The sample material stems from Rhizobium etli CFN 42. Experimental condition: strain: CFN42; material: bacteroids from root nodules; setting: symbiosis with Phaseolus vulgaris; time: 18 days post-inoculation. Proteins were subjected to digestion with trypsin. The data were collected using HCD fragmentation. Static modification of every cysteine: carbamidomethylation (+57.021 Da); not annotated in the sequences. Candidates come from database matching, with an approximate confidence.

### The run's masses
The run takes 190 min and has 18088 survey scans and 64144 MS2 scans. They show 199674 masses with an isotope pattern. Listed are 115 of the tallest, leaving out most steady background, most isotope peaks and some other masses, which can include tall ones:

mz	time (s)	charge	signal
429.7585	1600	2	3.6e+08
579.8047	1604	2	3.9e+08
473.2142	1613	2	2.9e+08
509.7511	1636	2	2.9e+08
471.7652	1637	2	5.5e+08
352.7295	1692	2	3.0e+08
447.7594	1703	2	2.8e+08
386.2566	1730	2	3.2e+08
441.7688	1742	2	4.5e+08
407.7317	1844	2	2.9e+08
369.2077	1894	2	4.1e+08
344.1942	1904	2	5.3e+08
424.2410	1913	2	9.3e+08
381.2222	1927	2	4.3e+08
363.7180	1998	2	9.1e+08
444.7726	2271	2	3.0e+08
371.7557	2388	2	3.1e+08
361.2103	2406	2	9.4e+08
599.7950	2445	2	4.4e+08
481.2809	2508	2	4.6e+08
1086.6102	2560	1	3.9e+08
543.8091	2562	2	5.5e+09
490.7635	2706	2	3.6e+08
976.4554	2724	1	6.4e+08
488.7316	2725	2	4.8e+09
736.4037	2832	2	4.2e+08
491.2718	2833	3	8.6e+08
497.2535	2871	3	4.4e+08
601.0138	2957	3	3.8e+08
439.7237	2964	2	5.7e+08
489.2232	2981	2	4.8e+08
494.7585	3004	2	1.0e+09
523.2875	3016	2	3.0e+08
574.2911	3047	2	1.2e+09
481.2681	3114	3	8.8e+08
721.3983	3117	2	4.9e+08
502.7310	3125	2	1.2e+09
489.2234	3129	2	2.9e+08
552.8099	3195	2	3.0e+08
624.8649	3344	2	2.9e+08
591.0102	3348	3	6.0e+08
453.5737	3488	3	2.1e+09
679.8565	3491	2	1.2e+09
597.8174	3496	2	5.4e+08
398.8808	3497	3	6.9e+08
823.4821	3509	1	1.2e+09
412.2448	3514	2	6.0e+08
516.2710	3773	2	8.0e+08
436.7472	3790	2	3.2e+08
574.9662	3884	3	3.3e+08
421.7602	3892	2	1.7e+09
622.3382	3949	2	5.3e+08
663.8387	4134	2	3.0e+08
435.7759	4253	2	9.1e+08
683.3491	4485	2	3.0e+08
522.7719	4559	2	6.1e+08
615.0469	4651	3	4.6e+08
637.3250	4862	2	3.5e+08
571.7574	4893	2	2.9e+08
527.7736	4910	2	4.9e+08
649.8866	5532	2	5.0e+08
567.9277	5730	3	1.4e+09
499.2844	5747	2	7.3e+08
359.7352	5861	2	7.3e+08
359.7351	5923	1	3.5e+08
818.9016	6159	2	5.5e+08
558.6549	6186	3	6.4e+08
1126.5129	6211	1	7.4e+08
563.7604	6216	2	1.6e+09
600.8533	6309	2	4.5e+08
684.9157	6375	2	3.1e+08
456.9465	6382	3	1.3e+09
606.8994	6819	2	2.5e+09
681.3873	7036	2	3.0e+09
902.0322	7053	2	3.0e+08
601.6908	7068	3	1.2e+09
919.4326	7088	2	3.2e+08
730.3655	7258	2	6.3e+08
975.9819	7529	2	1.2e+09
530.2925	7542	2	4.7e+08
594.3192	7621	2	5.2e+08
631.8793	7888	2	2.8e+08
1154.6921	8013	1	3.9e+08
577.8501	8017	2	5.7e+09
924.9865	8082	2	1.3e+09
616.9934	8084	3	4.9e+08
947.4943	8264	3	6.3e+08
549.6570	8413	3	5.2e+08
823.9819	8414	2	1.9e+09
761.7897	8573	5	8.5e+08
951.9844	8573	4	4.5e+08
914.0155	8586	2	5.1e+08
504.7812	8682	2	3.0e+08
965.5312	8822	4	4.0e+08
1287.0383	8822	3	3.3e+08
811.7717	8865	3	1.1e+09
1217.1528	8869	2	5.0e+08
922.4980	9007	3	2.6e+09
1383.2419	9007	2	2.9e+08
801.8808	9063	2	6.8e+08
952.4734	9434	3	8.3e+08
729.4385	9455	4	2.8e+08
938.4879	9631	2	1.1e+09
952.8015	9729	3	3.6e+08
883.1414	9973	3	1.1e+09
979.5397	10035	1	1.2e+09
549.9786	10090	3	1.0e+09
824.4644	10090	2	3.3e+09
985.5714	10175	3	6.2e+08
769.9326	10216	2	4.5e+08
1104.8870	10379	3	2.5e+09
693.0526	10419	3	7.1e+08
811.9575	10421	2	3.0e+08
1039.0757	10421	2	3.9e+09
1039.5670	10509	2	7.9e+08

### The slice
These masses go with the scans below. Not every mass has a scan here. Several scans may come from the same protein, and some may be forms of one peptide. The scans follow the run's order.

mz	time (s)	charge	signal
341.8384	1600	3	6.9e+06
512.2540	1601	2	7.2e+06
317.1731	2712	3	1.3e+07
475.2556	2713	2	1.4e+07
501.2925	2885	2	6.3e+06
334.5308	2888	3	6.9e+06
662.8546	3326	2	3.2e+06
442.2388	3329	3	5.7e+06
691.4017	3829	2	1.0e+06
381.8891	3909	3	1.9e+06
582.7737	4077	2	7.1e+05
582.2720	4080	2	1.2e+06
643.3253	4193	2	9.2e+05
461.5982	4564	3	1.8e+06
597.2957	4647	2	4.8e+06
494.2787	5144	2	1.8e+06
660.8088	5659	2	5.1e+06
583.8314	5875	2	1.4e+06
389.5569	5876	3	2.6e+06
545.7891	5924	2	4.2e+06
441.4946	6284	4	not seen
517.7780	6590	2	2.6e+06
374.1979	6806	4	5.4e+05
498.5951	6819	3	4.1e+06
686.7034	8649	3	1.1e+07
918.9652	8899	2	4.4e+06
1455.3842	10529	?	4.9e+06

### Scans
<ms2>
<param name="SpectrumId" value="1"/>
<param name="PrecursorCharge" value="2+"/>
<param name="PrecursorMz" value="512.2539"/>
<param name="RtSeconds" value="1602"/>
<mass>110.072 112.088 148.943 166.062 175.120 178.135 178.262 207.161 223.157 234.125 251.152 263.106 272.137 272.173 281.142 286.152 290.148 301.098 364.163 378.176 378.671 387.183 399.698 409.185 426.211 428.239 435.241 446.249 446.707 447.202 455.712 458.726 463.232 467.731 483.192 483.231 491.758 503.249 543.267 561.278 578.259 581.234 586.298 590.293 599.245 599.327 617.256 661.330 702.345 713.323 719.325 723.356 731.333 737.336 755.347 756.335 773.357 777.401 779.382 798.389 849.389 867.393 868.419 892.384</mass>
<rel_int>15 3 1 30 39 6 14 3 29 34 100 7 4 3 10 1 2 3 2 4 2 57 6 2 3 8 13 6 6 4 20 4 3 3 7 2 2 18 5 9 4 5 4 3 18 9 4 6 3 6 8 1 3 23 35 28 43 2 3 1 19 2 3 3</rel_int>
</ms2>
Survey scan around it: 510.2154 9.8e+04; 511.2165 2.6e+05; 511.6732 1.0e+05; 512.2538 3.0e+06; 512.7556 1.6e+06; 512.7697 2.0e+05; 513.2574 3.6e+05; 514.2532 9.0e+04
What each peak is:
175.12 → y1
290.15 → y2
446.25 → y3
561.28 → y4
281.14 → y4++
773.36 → y6
387.18 → y6++
455.71 → y7++
251.15 → b2
463.23 → b4
578.26 → b5
849.39 → b7
272.14 → y2-H2O
428.24 → y3-H2O
543.27 → y4-H2O
755.35 → y6-H2O
756.34 → y6-NH3
378.18 → y6-H2O++
378.67 → y6-NH3++
446.71 → y7-H2O++
447.20 → y7-NH3++
223.16 → a2
503.25 → precursor-H2O++
599.25 → int PDDRD
110.07 → imm. H
112.09 → imm. R-NH3
Ranking: {"LHPDDRDR": "very high, 99%"}

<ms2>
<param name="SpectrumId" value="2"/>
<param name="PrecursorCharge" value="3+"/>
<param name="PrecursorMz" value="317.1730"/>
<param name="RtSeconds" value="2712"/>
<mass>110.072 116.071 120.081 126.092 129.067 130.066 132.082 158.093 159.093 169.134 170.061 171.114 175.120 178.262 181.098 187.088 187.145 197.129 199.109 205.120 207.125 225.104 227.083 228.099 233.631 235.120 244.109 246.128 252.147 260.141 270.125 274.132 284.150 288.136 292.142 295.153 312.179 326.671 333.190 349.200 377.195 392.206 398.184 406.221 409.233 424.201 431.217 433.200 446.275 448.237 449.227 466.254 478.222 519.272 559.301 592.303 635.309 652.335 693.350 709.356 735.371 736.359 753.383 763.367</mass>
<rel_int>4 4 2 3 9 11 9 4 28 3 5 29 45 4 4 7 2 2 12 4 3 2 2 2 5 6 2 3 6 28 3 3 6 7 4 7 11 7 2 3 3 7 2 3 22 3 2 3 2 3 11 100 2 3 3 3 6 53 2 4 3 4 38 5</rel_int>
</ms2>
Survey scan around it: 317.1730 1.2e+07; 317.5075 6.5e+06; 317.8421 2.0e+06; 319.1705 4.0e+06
What each peak is:
175.12 → y1
312.18 → y2
409.23 → y3
205.12 → y3++
466.25 → y4
233.63 → y4++
652.34 → y5
326.67 → y5++
753.38 → y6
377.20 → y6++
284.15 → y7+++
197.13 → b2
158.09 → y1-NH3
295.15 → y2-NH3
392.21 → y3-NH3
449.23 → y4-NH3
635.31 → y5-NH3
735.37 → y6-H2O
736.36 → y6-NH3
169.13 → a2
171.11 → int PT-CO
181.10 → int PT-H2O
199.11 → int PT
207.13 → int PH-CO
235.12 → int PH
244.11 → int WG
260.14 → int TW-CO
270.13 → int TW-H2O
288.14 → int TW
292.14 → int GPH
478.22 → int WGPH
110.07 → imm. H
159.09 → imm. W
Ranking: {"VPTWGPHR": "very high, 99%"}

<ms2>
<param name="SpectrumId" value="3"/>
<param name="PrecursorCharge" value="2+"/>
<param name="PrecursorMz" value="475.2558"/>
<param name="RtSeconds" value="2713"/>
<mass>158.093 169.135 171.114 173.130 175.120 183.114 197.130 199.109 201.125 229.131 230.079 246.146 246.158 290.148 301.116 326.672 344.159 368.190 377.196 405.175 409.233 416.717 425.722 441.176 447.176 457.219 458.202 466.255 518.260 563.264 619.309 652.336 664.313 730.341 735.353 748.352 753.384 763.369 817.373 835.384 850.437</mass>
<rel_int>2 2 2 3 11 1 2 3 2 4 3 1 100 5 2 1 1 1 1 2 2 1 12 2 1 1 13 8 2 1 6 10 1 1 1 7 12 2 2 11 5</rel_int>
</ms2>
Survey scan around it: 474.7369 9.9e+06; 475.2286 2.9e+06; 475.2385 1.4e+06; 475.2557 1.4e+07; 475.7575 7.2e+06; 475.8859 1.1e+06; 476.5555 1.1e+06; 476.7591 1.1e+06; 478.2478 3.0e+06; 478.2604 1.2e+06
Same neutral mass as scan 2, at another charge and at about the same time. Shared peaks include scan 2's b2, y1, y3, y4, y5, y5++, y6 and y6++.
What each peak is:
175.12 → y1
409.23 → y3
466.26 → y4
652.34 → y5
326.67 → y5++
753.38 → y6
377.20 → y6++
850.44 → y7
425.72 → y7++
197.13 → b2
158.09 → y1-NH3
368.19 → y6-H2O++
416.72 → y7-H2O++
169.14 → a2
Ranking: {"VPTWGPHR": "very high, 99%"}
Likely also present: LSETLDDR (2+, m/z 474.74): b2 201.13, y2 290.15, y3 405.18, y4 518.26, y5 619.31, y6 748.35, y7 835.38

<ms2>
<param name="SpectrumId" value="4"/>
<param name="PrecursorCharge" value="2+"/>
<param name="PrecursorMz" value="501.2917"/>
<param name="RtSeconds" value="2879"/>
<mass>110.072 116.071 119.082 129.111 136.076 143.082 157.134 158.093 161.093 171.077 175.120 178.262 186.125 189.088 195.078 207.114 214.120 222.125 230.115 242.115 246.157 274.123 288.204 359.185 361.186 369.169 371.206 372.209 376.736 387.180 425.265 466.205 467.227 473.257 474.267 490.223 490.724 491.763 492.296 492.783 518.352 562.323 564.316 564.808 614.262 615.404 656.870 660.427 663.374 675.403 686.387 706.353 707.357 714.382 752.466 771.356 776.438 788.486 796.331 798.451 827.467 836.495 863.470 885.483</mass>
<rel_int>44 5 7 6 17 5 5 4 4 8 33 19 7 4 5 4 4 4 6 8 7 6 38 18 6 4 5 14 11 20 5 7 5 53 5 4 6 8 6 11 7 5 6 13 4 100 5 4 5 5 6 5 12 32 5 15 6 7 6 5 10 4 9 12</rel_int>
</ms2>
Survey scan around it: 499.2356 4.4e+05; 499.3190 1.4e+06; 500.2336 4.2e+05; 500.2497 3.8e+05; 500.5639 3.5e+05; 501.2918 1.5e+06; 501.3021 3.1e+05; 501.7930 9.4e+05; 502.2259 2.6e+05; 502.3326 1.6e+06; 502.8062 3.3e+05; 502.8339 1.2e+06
What each peak is:
175.12 → y1
288.20 → y2
714.38 → b6
827.47 → b7
158.09 → y1-NH3
798.45 → y6-NH3
885.48 → y7-NH3
686.39 → a6
492.78 → precursor-NH3++
Ranking: {"VSLREEIR": "high, 85%"}

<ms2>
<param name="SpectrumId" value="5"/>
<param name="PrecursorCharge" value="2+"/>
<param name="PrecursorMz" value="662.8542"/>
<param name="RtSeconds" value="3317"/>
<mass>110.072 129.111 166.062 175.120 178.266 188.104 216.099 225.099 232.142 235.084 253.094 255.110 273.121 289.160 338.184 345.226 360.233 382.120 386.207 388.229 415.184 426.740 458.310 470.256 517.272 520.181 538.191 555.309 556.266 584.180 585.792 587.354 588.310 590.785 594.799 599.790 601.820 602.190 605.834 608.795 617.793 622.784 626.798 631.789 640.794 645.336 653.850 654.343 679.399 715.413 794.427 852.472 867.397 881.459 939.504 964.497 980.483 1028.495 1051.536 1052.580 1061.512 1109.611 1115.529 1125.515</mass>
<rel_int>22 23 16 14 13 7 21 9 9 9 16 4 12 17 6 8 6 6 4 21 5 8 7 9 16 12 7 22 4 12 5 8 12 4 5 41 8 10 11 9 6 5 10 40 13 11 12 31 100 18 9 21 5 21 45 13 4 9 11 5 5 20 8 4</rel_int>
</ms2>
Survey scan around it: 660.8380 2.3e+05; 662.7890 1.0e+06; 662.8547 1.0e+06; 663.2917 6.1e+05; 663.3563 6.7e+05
What each peak is:
175.12 → y1
232.14 → y2
345.23 → y3
458.31 → y4
587.35 → y5
715.41 → y6
852.47 → y7
426.74 → y7++
939.50 → y8
470.26 → y8++
1052.58 → y9
1109.61 → y10
555.31 → y10++
605.83 → y11++
216.10 → b2
273.12 → b3
386.21 → b4
867.40 → b8
980.48 → b9
255.11 → b3-H2O
188.10 → a2
653.85 → precursor-H2O++
654.34 → precursor-NH3++
338.18 → int LSH
110.07 → imm. H
Ranking: {"NTGLSHQEILGR": "very high, 99%"}

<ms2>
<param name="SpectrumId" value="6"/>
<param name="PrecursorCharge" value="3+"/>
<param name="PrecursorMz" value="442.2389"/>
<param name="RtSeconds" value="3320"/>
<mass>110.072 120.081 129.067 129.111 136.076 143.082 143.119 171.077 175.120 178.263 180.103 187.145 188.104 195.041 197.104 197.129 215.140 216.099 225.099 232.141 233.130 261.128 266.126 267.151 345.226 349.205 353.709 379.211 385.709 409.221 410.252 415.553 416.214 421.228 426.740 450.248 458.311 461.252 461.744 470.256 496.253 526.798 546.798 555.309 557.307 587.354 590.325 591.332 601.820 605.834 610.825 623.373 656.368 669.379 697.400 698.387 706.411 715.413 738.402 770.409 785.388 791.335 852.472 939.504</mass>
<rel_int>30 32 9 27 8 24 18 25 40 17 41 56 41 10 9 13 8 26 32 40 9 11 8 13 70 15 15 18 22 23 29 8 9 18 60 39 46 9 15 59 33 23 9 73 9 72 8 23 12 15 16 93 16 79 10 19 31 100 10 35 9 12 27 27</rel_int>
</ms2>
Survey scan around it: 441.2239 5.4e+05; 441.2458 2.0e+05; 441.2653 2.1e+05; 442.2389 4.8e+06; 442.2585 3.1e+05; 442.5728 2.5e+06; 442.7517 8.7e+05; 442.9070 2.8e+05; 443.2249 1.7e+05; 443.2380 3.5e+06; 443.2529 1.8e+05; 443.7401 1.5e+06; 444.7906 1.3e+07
The same neutral mass as scan 5, at another charge and at about the same time. The peaks in common include scan 5's y5, y6, y7, y7++, y8, y8++, y10++ and y11++.
What each peak is:
175.12 → y1
232.14 → y2
345.23 → y3
458.31 → y4
587.35 → y5
715.41 → y6
852.47 → y7
426.74 → y7++
939.50 → y8
470.26 → y8++
526.80 → y9++
555.31 → y10++
605.83 → y11++
216.10 → b2
697.40 → y6-H2O
698.39 → y6-NH3
349.21 → y6-H2O++
461.25 → y8-H2O++
461.74 → y8-NH3++
546.80 → y10-NH3++
188.10 → a2
197.10 → int SH-CO
225.10 → int SH
266.13 → int HQ
110.07 → imm. H
Ranking: {"NTGLSHQEILGR": "very high, 99%"}

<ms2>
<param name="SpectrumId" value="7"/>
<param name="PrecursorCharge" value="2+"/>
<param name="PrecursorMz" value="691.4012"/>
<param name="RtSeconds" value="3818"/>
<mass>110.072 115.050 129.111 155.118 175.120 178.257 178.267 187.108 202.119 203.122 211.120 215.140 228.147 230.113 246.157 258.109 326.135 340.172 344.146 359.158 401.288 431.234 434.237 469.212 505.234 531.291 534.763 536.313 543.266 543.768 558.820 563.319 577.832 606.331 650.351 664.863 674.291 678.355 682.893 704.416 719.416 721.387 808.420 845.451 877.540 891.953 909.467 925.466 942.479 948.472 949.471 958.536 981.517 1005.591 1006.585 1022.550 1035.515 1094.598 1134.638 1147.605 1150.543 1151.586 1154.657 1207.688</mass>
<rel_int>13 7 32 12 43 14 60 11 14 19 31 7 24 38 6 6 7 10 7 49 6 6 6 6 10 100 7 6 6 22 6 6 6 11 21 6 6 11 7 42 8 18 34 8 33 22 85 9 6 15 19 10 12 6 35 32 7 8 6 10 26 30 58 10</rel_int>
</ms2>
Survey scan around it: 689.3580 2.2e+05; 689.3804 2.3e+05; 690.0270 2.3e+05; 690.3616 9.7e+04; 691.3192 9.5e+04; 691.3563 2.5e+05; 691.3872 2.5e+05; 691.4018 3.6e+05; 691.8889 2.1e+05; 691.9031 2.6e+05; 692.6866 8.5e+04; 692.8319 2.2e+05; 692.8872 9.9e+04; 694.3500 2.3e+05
What each peak is:
175.12 → y1
401.29 → y3
845.45 → y8
958.54 → y9
1154.66 → y11
577.83 → y11++
228.15 → b2
981.52 → b10
1094.60 → b11
1207.69 → b12
211.12 → b2-NH3
682.89 → precursor-NH3++
Ranking: {"ARPVLGSNGEIIR": "very high, 99%"}

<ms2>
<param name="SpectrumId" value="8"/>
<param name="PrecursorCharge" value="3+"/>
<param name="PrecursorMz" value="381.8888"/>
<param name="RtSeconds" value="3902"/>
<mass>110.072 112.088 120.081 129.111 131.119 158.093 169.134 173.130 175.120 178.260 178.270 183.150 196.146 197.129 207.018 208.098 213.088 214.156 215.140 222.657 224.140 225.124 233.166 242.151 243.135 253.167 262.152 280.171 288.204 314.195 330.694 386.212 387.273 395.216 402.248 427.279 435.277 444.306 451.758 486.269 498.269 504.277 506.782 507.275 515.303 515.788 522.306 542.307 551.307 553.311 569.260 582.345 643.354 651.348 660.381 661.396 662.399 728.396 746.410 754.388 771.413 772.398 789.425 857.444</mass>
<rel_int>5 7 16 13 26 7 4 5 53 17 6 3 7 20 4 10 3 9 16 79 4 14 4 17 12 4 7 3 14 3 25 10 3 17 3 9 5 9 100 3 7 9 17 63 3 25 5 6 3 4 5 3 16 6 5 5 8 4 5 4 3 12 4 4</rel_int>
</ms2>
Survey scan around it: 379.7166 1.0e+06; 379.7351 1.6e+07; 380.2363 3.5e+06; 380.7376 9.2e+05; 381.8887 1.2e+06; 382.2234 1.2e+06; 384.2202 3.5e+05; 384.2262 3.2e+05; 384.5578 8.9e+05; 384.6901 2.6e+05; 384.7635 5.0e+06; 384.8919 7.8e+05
What each peak is:
175.12 → y1
444.31 → y3
222.66 → y3++
280.17 → y4++
660.38 → y5
330.69 → y5++
789.43 → y6
395.22 → y6++
451.76 → y7++
515.79 → y8++
242.15 → b2
158.09 → y1-NH3
314.20 → y2-NH3
427.28 → y3-NH3
542.31 → y4-NH3
643.35 → y5-NH3
771.41 → y6-H2O
772.40 → y6-NH3
386.21 → y6-H2O++
506.78 → y8-H2O++
507.28 → y8-NH3++
224.14 → b2-H2O
225.12 → b2-NH3
214.16 → a2
215.14 → int LE-CO
243.14 → int LE
486.27 → int TDLR
112.09 → imm. R-NH3
Ranking: {"LQLETDLRR": "very high, 99%"}

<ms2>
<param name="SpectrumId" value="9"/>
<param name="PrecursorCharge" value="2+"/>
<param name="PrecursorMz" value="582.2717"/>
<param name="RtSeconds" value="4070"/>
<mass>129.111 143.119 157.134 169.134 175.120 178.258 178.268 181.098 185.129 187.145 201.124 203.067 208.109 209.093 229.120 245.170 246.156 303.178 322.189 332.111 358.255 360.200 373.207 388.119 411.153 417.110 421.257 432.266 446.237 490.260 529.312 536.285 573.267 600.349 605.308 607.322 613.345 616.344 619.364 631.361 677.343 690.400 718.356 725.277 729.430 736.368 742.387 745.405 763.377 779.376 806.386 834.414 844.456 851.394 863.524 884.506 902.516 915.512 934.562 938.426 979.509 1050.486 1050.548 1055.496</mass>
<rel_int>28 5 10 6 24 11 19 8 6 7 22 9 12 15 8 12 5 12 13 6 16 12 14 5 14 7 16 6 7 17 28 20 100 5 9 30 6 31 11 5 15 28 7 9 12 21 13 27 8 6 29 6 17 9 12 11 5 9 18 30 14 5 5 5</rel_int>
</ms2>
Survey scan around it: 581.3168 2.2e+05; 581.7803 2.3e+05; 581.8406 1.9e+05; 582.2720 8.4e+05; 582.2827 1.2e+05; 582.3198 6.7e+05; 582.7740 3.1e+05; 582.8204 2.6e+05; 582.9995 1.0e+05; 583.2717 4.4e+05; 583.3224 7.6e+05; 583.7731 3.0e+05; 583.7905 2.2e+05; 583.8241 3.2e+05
What each peak is:
175.12 → y1
322.19 → y2
421.26 → y3
536.29 → y4
607.32 → y5
736.37 → y6
851.39 → y7
938.43 → y8
718.36 → y6-H2O
208.11 → b2-H2O
209.09 → b2-NH3
411.15 → b4-NH3
725.28 → b7-H2O
573.27 → precursor-H2O++
332.11 → int SDE
Ranking: {"QPSDEADVFR": "very high, 99%"}
Likely also present: GNM(+15.99)DLSPSGIR (2+, m/z 581.78): y5 529.31, y6 616.34, y7 729.43, y8 844.46

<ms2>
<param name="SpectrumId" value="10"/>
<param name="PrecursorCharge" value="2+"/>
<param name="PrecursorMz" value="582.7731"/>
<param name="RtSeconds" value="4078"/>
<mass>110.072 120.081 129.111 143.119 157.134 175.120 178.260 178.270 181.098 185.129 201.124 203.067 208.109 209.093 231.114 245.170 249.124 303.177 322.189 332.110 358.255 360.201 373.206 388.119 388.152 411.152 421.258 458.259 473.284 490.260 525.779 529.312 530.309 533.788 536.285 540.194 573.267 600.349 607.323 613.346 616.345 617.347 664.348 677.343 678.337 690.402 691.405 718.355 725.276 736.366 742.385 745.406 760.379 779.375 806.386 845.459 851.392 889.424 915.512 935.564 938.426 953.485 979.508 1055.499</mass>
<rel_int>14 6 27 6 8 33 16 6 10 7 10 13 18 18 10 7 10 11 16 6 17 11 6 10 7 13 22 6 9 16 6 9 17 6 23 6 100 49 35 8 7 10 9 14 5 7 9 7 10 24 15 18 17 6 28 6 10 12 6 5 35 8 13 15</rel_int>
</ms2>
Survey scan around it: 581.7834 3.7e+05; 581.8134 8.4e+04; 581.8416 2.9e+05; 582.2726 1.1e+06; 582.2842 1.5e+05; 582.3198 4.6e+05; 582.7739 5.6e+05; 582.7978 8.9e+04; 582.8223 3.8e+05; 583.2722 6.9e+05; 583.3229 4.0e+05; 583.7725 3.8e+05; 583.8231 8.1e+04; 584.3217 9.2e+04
What each peak is:
175.12 → y1
322.19 → y2
421.26 → y3
536.29 → y4
607.32 → y5
736.37 → y6
851.39 → y7
938.43 → y8
718.36 → y6-H2O
208.11 → b2-H2O
209.09 → b2-NH3
411.15 → b4-NH3
540.19 → b5-NH3
725.28 → b7-H2O
573.27 → precursor-H2O++
203.07 → int SD
332.11 → int SDE
120.08 → imm. F
Ranking: {"QPSDEADVFR picked at isotope +1": "very high, 99%"}

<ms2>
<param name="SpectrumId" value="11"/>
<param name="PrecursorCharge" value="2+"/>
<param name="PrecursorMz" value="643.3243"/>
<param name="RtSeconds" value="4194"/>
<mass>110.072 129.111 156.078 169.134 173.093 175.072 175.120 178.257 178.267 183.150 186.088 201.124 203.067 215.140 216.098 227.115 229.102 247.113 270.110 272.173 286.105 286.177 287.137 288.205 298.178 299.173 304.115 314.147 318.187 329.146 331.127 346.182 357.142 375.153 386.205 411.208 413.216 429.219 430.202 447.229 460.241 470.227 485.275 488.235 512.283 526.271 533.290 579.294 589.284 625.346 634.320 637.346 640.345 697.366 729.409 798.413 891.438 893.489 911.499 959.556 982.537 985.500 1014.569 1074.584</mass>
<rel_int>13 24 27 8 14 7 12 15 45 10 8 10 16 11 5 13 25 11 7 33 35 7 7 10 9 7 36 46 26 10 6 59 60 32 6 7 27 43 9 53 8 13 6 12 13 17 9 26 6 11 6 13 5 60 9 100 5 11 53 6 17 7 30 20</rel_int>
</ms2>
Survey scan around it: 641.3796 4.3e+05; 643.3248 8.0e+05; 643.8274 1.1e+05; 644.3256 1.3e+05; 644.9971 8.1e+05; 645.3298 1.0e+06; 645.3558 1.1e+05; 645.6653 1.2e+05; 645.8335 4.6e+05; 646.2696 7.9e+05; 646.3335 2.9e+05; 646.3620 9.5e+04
What each peak is:
156.08 → y1
227.12 → y2
314.15 → y3
413.22 → y4
512.28 → y5
640.35 → y6
697.37 → y7
798.41 → y8
911.50 → y9
982.54 → y10
203.07 → b2
304.12 → b3
375.15 → b4
488.24 → b5
589.28 → b6
893.49 → y9-H2O
533.29 → y11-H2O++
286.11 → b3-H2O
357.14 → b4-H2O
470.23 → b5-H2O
175.07 → a2
460.24 → a5
634.32 → precursor-H2O++
173.09 → int TA
186.09 → int GQ
215.14 → int LT
286.18 → int TAL
287.14 → int TGQ
386.21 → int TGQV
110.07 → imm. H
Ranking: {"SDTALTGQVVSAH": "very high, 99%"}

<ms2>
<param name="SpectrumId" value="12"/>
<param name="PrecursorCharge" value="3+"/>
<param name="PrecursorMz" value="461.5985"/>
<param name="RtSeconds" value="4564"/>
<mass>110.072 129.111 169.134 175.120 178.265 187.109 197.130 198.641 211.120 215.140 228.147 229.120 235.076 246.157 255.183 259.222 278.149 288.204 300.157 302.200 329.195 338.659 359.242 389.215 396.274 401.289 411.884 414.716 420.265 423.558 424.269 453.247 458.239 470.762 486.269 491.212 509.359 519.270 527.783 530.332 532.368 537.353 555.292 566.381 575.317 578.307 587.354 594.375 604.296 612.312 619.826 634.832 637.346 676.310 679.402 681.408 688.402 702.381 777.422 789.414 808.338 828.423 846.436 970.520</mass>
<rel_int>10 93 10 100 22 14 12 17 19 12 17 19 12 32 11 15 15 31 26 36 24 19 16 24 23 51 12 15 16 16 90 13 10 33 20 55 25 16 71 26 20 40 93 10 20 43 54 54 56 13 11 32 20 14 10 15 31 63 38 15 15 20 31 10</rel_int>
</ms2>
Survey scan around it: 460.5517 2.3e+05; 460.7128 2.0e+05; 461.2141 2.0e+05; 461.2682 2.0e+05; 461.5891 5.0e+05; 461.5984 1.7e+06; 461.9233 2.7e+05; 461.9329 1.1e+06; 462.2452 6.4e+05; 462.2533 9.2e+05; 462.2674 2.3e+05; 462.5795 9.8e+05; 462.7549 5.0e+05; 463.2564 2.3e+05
Compared with scan 7, the neutral mass is about 0.99 Da heavier. Recurring here: that scan's b2, y1 and y3. Shifted by that mass: that scan's y8 to 846.44.
What each peak is:
175.12 → y1
288.20 → y2
401.29 → y3
530.33 → y4
587.35 → y5
702.38 → y6
789.41 → y7
846.44 → y8
228.15 → b2
424.27 → b4
537.35 → b5
594.38 → b6
681.41 → b7
828.42 → y8-H2O
414.72 → y8-H2O++
211.12 → b2-NH3
396.27 → a4
509.36 → a5
566.38 → a6
300.16 → int GEI
Ranking: {"ARPVLGSN(+0.98)GEIIR": "very high, 99%"}

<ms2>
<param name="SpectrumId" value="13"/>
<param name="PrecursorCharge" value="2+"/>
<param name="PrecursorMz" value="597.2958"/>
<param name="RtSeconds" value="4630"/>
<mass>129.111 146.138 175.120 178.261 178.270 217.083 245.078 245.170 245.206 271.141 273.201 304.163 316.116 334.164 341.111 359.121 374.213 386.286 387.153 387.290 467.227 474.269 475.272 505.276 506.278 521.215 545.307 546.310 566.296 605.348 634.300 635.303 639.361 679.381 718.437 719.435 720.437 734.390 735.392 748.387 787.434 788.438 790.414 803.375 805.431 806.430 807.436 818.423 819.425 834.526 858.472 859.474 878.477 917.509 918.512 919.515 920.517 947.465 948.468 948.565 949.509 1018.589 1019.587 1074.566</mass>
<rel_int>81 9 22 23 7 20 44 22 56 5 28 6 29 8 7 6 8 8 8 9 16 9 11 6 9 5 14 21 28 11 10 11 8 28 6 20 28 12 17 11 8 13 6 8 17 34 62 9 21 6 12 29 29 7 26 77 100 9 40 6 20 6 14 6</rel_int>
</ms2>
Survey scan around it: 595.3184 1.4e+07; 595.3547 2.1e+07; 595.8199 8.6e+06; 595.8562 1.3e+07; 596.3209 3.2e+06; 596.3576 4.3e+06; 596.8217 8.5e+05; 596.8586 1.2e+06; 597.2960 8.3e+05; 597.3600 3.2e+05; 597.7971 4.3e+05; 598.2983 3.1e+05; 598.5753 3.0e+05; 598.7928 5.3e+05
What each peak is:
175.12 → y1
304.16 → y2
467.23 → y3
566.30 → y4
679.38 → y5
807.44 → y6
878.48 → y7
949.51 → y8
245.08 → b2
316.12 → b3
387.15 → b4
790.41 → y6-NH3
217.08 → a2
271.14 → int AAQ
Ranking: {"DEAAQIVYER": "very high, 99%"}

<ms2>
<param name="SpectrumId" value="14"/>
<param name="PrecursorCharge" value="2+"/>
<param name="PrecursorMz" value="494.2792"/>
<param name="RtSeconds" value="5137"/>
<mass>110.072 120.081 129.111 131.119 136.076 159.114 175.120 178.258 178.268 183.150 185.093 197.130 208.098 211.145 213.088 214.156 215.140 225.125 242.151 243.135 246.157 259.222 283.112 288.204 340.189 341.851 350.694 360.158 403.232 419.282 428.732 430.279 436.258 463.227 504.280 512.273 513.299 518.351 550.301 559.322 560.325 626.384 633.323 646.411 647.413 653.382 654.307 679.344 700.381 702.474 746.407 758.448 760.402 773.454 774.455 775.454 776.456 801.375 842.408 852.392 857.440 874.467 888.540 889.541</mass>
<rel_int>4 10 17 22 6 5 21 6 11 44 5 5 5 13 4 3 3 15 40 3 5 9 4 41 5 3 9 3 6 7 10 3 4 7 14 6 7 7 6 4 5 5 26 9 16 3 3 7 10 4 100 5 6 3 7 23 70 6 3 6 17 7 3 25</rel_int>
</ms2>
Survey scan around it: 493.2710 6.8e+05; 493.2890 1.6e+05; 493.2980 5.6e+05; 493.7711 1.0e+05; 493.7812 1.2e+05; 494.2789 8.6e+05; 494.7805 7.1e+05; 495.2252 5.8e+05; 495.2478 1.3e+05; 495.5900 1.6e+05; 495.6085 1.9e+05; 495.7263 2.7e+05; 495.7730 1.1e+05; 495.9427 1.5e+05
Relative to scan 8, the neutral mass is about 156.10 Da lighter. Shared peaks include that scan's b2 and y1. Moved by the same mass: scan 8's y3 to 288.20 (y2 here), y5 to 504.28 (y4 here), y6 to 633.32 (y5 here).
What each peak is:
175.12 → y1
288.20 → y2
403.23 → y3
504.28 → y4
633.32 → y5
746.41 → y6
874.47 → y7
242.15 → b2
857.44 → y7-NH3
428.73 → y7-H2O++
225.13 → b2-NH3
214.16 → a2
Ranking: {"LQLETDLR": "very high, 99%"}

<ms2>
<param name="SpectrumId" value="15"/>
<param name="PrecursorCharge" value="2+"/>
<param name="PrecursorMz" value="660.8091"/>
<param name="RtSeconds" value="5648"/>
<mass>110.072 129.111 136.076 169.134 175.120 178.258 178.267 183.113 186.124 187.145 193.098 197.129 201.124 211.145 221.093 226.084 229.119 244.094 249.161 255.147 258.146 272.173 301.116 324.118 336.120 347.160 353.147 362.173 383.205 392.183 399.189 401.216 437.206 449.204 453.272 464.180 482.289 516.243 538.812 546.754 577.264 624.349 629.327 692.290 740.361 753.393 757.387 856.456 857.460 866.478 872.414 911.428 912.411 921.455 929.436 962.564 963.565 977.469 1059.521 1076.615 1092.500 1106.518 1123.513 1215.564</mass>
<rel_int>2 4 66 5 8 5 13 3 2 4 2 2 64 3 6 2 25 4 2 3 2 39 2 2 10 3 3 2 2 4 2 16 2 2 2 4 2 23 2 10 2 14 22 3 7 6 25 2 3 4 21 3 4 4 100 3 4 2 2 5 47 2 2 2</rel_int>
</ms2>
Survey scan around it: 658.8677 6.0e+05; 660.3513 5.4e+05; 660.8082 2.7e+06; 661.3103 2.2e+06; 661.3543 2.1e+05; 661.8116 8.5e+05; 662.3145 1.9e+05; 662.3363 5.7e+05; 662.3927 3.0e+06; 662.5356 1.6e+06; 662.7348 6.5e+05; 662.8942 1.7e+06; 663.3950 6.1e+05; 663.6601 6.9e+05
What each peak is:
175.12 → y1
272.17 → y2
401.22 → y3
516.24 → y4
629.33 → y5
757.39 → y6
872.41 → y7
929.44 → y8
1092.50 → y9
546.75 → y9++
229.12 → b2
392.18 → b3
449.20 → b4
692.29 → b6
255.15 → y2-NH3
383.21 → y3-H2O
740.36 → y6-NH3
911.43 → y8-H2O
912.41 → y8-NH3
201.12 → a2
193.10 → int YG-CO
221.09 → int YG
244.09 → int DQ
301.12 → int GDQ
336.12 → int YGD
464.18 → int YGDQ
136.08 → imm. Y
Ranking: {"DLYGDQLDEPR": "very high, 99%"}

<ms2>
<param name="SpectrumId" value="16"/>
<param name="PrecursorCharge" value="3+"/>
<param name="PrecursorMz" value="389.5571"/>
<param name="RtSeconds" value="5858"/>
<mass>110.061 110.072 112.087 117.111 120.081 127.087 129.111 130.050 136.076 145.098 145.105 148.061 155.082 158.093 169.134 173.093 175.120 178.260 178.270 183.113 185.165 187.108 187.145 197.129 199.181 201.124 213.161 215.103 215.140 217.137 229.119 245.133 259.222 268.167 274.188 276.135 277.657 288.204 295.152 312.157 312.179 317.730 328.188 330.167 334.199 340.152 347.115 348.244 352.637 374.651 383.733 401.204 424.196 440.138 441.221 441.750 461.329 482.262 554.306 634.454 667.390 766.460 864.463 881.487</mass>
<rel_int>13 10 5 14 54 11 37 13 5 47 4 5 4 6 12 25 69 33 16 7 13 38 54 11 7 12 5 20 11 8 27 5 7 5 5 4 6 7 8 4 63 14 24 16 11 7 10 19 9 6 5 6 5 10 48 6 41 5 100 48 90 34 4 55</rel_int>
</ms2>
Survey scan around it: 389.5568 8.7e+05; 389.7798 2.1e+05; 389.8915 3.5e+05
What each peak is:
175.12 → y1
312.18 → y2
441.22 → y3
554.31 → y4
277.66 → y4++
667.39 → y5
334.20 → y5++
766.46 → y6
383.73 → y6++
881.49 → y7
173.09 → b2
401.20 → b4
158.09 → y1-NH3
295.15 → y2-NH3
424.20 → y3-NH3
864.46 → y7-NH3
155.08 → b2-H2O
268.17 → b3-H2O
482.26 → b5-H2O
145.10 → a2
185.17 → int VL-CO
187.11 → int DV-CO
187.15 → int TL-CO
197.13 → int TL-H2O
201.12 → int LD-CO
213.16 → int VL
215.10 → int DV
215.14 → int TL
229.12 → int LD
312.16 → int TLD-H2O
328.19 → int LDV
330.17 → int TLD
110.07 → imm. H
112.09 → imm. R-NH3
Ranking: {"ATLDVLLEHR": "very high, 99%"}

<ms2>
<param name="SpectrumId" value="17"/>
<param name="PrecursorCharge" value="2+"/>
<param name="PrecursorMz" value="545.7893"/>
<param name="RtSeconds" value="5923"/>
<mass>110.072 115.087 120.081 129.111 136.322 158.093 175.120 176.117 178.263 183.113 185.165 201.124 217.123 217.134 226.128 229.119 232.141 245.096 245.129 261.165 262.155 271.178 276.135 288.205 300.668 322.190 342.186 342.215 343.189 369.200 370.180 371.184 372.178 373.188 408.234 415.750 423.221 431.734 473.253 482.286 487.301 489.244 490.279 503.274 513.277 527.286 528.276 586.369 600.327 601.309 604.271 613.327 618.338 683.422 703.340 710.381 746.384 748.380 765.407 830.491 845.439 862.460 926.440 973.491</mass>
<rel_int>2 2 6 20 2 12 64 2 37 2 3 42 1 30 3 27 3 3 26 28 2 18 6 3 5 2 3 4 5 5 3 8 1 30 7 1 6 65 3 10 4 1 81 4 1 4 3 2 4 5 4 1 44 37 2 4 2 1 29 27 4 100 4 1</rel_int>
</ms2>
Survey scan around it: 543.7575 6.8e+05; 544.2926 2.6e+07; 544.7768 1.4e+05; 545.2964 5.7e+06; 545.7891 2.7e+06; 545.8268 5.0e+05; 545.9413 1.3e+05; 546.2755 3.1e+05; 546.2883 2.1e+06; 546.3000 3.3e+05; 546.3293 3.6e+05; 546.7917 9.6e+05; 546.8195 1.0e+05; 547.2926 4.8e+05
What each peak is:
175.12 → y1
322.19 → y2
490.28 → y4
618.34 → y5
765.41 → y6
862.46 → y7
431.73 → y7++
229.12 → b2
158.09 → y1-NH3
473.25 → y4-NH3
748.38 → y6-NH3
845.44 → y7-NH3
423.22 → y7-NH3++
973.49 → y8-H2O
201.12 → a2
217.13 → int PF-CO
245.13 → int PF
276.14 → int FQ
373.19 → int PFQ
120.08 → imm. F
Ranking: {"VEPFQPAFR": "very high, 99%"}

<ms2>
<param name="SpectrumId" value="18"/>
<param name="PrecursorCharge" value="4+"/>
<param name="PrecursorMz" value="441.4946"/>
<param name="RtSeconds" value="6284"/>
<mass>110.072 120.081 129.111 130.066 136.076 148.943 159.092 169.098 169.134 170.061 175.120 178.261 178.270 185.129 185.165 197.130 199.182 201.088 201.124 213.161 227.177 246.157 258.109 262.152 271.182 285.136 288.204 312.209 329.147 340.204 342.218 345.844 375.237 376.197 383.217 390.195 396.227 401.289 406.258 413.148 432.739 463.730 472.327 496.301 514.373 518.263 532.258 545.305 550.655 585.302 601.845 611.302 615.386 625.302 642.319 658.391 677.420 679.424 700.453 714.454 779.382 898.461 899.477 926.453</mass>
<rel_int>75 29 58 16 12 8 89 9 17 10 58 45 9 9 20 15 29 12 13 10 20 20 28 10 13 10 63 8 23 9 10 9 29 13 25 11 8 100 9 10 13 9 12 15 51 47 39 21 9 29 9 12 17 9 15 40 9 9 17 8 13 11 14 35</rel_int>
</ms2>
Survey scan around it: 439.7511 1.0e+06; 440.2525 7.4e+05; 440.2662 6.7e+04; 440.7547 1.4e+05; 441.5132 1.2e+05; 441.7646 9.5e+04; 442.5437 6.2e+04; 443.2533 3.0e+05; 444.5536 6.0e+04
What each peak is:
175.12 → y1
288.20 → y2
401.29 → y3
514.37 → y4
700.45 → y5
585.30 → b5
642.32 → b6
779.38 → b7
390.20 → b7++
926.45 → b8
463.73 → b8++
532.26 → b9++
625.30 → b10++
342.22 → y5-NH3++
898.46 → a8
199.18 → int LL-CO
201.09 → int AE
227.18 → int LL
285.14 → int HF
110.07 → imm. H
120.08 → imm. F
159.09 → imm. W
Ranking: {"IRAEDGHFHWLLIR": "very high, 99%"}

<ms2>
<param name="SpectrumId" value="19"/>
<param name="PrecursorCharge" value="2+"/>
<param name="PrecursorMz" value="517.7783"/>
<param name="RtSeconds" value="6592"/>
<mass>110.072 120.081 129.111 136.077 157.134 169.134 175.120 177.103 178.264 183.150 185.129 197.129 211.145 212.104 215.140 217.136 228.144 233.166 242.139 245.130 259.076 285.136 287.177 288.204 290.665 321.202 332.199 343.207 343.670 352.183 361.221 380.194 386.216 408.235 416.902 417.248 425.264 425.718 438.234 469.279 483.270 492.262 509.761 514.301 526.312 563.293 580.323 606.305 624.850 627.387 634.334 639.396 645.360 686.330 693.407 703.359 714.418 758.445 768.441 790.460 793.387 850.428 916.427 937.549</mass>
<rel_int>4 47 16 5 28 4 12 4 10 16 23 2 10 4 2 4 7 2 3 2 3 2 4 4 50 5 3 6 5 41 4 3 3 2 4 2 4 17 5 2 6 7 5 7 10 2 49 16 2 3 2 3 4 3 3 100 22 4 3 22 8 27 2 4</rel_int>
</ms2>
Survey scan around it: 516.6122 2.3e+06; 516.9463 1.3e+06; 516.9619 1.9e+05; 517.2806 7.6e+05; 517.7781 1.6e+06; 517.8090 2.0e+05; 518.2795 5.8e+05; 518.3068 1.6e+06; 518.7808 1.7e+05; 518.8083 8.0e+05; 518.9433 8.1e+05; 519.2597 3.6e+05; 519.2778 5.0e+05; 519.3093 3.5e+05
What each peak is:
175.12 → y1
361.22 → y3
492.26 → y4
606.31 → y5
703.36 → y6
352.18 → y6++
850.43 → y7
425.72 → y7++
185.13 → b2
332.20 → b3
343.21 → y3-H2O
686.33 → y6-NH3
343.67 → y6-NH3++
157.13 → a2
212.10 → int PN
217.14 → int FP-CO
245.13 → int FP
120.08 → imm. F
Ranking: {"ALFPNMSVR": "very high, 99%"}

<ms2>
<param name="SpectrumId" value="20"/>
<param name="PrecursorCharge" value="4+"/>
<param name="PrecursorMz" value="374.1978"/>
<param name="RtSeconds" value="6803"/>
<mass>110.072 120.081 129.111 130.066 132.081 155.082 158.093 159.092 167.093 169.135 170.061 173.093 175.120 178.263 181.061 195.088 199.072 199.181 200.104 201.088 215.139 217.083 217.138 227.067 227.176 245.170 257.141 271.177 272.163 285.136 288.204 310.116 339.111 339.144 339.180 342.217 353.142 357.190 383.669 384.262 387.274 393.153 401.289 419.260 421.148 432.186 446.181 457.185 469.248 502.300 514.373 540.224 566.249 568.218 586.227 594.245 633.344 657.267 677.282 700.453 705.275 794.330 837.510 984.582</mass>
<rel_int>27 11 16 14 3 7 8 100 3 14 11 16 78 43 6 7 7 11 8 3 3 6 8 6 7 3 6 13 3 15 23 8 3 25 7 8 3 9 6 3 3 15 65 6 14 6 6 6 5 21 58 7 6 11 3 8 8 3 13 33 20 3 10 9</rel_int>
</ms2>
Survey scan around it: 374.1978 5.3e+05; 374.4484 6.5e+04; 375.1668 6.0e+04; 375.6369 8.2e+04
Relative to scan 18, this peptide measures about 269.19 Da lighter. The peaks in common include that scan's y1, y2, y3, y4 and y5. Moved by the same mass: that scan's b8 to 657.27 (b6 here).
What each peak is:
175.12 → y1
288.20 → y2
401.29 → y3
514.37 → y4
700.45 → y5
837.51 → y6
419.26 → y6++
984.58 → y7
201.09 → b2
657.27 → b6
794.33 → b7
158.09 → y1-NH3
271.18 → y2-NH3
384.26 → y3-NH3
342.22 → y5-NH3++
173.09 → a2
167.09 → int GH-CO
195.09 → int GH
199.18 → int LL-CO
227.18 → int LL
257.14 → int HF-CO
285.14 → int HF
310.12 → int DGH
457.19 → int DGHF
110.07 → imm. H
120.08 → imm. F
159.09 → imm. W
Ranking: {"AEDGHFHWLLIR": "very high, 99%"}

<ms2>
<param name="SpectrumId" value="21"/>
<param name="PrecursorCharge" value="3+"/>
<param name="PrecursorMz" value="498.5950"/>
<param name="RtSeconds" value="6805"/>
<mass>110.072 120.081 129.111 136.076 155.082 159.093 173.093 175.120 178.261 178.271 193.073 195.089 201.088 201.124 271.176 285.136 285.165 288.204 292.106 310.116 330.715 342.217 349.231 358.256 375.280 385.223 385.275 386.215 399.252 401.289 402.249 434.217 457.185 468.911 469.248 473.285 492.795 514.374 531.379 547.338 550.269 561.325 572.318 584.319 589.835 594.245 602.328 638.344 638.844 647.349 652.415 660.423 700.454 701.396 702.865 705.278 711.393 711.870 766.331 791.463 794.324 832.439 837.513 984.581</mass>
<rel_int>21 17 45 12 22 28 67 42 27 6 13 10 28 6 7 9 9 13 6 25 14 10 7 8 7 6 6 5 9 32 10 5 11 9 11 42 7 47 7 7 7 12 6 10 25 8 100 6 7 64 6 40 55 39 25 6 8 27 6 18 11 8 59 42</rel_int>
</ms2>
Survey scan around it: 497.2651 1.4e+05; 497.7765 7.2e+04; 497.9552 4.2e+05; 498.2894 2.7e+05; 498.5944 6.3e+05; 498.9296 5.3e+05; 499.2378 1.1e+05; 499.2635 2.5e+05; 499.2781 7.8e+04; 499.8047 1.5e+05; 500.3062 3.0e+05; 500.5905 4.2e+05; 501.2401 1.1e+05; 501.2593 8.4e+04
The same neutral mass as scan 20, at another charge and at about the same time. Recurring here: that scan's b7, y1, y2, y3, y4, y5, y6 and y7.
What each peak is:
175.12 → y1
288.20 → y2
401.29 → y3
514.37 → y4
700.45 → y5
837.51 → y6
984.58 → y7
492.80 → y7++
561.33 → y8++
589.84 → y9++
647.35 → y10++
711.87 → y11++
201.09 → b2
794.32 → b7
271.18 → y2-NH3
342.22 → y5-NH3++
638.34 → y10-H2O++
702.87 → y11-H2O++
173.09 → a2
766.33 → a7
195.09 → int GH
285.14 → int HF
310.12 → int DGH
457.19 → int DGHF
110.07 → imm. H
120.08 → imm. F
159.09 → imm. W
638.84 → y10-H2O++ iso1
Ranking: {"AEDGHFHWLLIR": "very high, 99%"}

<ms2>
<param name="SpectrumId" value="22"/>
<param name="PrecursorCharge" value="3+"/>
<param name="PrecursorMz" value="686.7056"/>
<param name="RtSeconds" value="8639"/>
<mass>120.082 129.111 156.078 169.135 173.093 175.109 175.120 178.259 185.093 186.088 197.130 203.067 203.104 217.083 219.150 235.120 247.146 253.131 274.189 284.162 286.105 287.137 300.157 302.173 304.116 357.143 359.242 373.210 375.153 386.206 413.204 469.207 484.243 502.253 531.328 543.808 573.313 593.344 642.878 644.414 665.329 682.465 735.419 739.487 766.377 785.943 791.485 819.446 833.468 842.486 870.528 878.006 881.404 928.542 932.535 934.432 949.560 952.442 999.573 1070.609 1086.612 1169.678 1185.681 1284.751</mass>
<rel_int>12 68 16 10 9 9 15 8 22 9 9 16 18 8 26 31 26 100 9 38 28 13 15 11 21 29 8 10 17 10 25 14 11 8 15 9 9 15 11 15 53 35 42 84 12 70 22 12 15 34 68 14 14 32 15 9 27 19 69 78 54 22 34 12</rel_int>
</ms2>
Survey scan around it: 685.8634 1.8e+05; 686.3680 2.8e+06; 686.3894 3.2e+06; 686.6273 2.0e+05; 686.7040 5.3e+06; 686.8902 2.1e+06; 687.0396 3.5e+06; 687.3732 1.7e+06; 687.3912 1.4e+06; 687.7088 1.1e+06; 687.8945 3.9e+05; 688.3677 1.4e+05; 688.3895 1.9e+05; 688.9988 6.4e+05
Relative to scan 11, the neutral mass is about 772.46 Da heavier. The peaks in common include scan 11's b2, b3 and b4. Moved by the same mass: that scan's y1 to 928.54 (y8 here), y2 to 999.57 (y9 here), y3 to 1086.61 (y10 here), y4 to 1185.68 (y11 here), y5 to 1284.75 (y12 here).
What each peak is:
175.12 → y1
531.33 → y5
644.41 → y6
791.49 → y7
928.54 → y8
999.57 → y9
1086.61 → y10
543.81 → y10++
1185.68 → y11
593.34 → y11++
1284.75 → y12
642.88 → y12++
735.42 → y14++
785.94 → y15++
842.49 → y16++
878.01 → y17++
203.07 → b2
304.12 → b3
375.15 → b4
286.11 → b3-H2O
357.14 → b4-H2O
287.14 → int TGQ
386.21 → int TGQV
120.08 → imm. F
Ranking: {"SDTALTGQVVSAHFLGSVIR": "very high, 99%"}
Likely also present: TTVAEMGPLLLAR (2+, m/z 686.39): b2 203.10, b3 302.17, y3 359.24, b4 373.21, b5 502.25, y6 682.47, y7 739.49, y8 870.53, y10 1070.61, y11 1169.68

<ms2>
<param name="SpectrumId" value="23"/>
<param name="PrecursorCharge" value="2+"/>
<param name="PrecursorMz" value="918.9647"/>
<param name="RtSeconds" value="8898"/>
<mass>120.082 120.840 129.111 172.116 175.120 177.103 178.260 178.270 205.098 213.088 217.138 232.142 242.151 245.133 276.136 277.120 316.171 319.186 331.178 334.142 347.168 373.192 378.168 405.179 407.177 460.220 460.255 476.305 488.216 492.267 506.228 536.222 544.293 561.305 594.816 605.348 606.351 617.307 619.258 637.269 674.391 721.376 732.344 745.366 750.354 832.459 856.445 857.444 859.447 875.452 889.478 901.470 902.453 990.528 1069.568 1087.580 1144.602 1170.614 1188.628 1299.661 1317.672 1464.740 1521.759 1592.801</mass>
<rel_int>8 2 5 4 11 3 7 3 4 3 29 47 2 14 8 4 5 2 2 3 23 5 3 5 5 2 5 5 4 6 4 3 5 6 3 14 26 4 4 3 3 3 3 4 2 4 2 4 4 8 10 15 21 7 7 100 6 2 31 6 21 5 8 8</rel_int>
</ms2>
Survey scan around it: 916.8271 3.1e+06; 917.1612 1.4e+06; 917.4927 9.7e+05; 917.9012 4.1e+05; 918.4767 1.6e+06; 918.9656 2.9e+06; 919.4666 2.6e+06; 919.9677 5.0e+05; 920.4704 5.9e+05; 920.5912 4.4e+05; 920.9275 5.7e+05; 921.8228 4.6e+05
What each peak is:
175.12 → y1
232.14 → y2
347.17 → y3
460.26 → y4
561.31 → y5
674.39 → y6
832.46 → y8
889.48 → y9
990.53 → y10
1087.58 → y11
544.29 → y11++
1188.63 → y12
594.82 → y12++
1317.67 → y13
1464.74 → y14
1521.76 → y15
1592.80 → y16
245.13 → b2
316.17 → b3
373.19 → b4
750.35 → b7
1069.57 → y11-H2O
1170.61 → y12-H2O
1299.66 → y13-H2O
732.34 → b7-H2O
217.14 → a2
177.10 → int GF-CO
205.10 → int GF
242.15 → int IAG
276.14 → int AGF
277.12 → int FE
334.14 → int GFE
378.17 → int FET
405.18 → int AGFE
120.08 → imm. F
Ranking: {"MIAGFETPTGGTLTIN(+0.98)GR": "very high, 99%"}

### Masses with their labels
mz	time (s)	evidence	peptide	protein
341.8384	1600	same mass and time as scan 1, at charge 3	LHPDDRDR	Sensory box/GGDEF family protein (Q2KBJ9)
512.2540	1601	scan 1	LHPDDRDR	Sensory box/GGDEF family protein (Q2KBJ9)
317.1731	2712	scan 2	VPTWGPHR	Probable dehalogenase protein (Q2JYV4)
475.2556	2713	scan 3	VPTWGPHR	Probable dehalogenase protein (Q2JYV4)
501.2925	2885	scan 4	VSLREEIR	Probable ABC transporter, ATP-binding protein (Q2K675)
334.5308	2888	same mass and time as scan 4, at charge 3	VSLREEIR	Probable ABC transporter, ATP-binding protein (Q2K675)
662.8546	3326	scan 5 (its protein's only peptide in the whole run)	NTGLSHQEILGR	Hypothetical conserved protein (Q2KB90) (rests on one peptide)
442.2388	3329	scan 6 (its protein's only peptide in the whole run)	NTGLSHQEILGR	Hypothetical conserved protein (Q2KB90) (rests on one peptide)
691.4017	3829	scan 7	ARPVLGSNGEIIR	Sensory box/GGDEF family protein (Q2KBJ9)
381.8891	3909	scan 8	LQLETDLRR	Sensory box/GGDEF family protein (Q2KBJ9)
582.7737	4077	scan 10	QPSDEADVFR picked at isotope +1	Sensory box/GGDEF family protein (Q2KBJ9)
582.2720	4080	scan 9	QPSDEADVFR	Sensory box/GGDEF family protein (Q2KBJ9)
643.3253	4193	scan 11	SDTALTGQVVSAH	Probable ABC transporter, ATP-binding protein (Q2K675)
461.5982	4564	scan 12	ARPVLGSN(+0.98)GEIIR	Sensory box/GGDEF family protein (Q2KBJ9)
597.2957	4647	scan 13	DEAAQIVYER	Probable dehalogenase protein (Q2JYV4)
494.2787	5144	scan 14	LQLETDLR	Sensory box/GGDEF family protein (Q2KBJ9)
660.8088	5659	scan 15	DLYGDQLDEPR	Probable dehalogenase protein (Q2JYV4)
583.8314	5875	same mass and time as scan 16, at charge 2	ATLDVLLEHR	Sensory box/GGDEF family protein (Q2KBJ9)
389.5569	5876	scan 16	ATLDVLLEHR	Sensory box/GGDEF family protein (Q2KBJ9)
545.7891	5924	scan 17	VEPFQPAFR	Sensory box/GGDEF family protein (Q2KBJ9)
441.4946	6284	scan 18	IRAEDGHFHWLLIR	Sensory box/GGDEF family protein (Q2KBJ9)
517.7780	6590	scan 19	ALFPNMSVR	Probable ABC transporter, ATP-binding protein (Q2K675)
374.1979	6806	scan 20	AEDGHFHWLLIR	Sensory box/GGDEF family protein (Q2KBJ9)
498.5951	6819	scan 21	AEDGHFHWLLIR	Sensory box/GGDEF family protein (Q2KBJ9)
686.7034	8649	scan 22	SDTALTGQVVSAHFLGSVIR	Probable ABC transporter, ATP-binding protein (Q2K675)
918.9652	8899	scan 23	MIAGFETPTGGTLTIN(+0.98)GR	Probable ABC transporter, ATP-binding protein (Q2K675)
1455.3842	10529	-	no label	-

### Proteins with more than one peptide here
- Scans 1, 7, 8, 9, 10, 12, 14, 16, 17, 18, 20 and 21: 9 peptides of Sensory box/GGDEF family protein (RHE_CH00976, Q2KBJ9). These scans cover residues 141-150, 456-463, 466-475, 485-511, 692-700 and 707-715 of its 965 residues.
- Scans 2, 3, 13 and 15: 3 peptides of Probable dehalogenase protein (RHE_PF00342, Q2JYV4). These scans cover residues 28-38 and 82-99 of its 222 residues.
- Scans 4, 11, 19, 22 and 23: 5 peptides of Probable ABC transporter, ATP-binding protein (RHE_CH02893, Q2K675). These scans cover residues 48-65, 85-93, 170-177 and 291-310 of its 353 residues.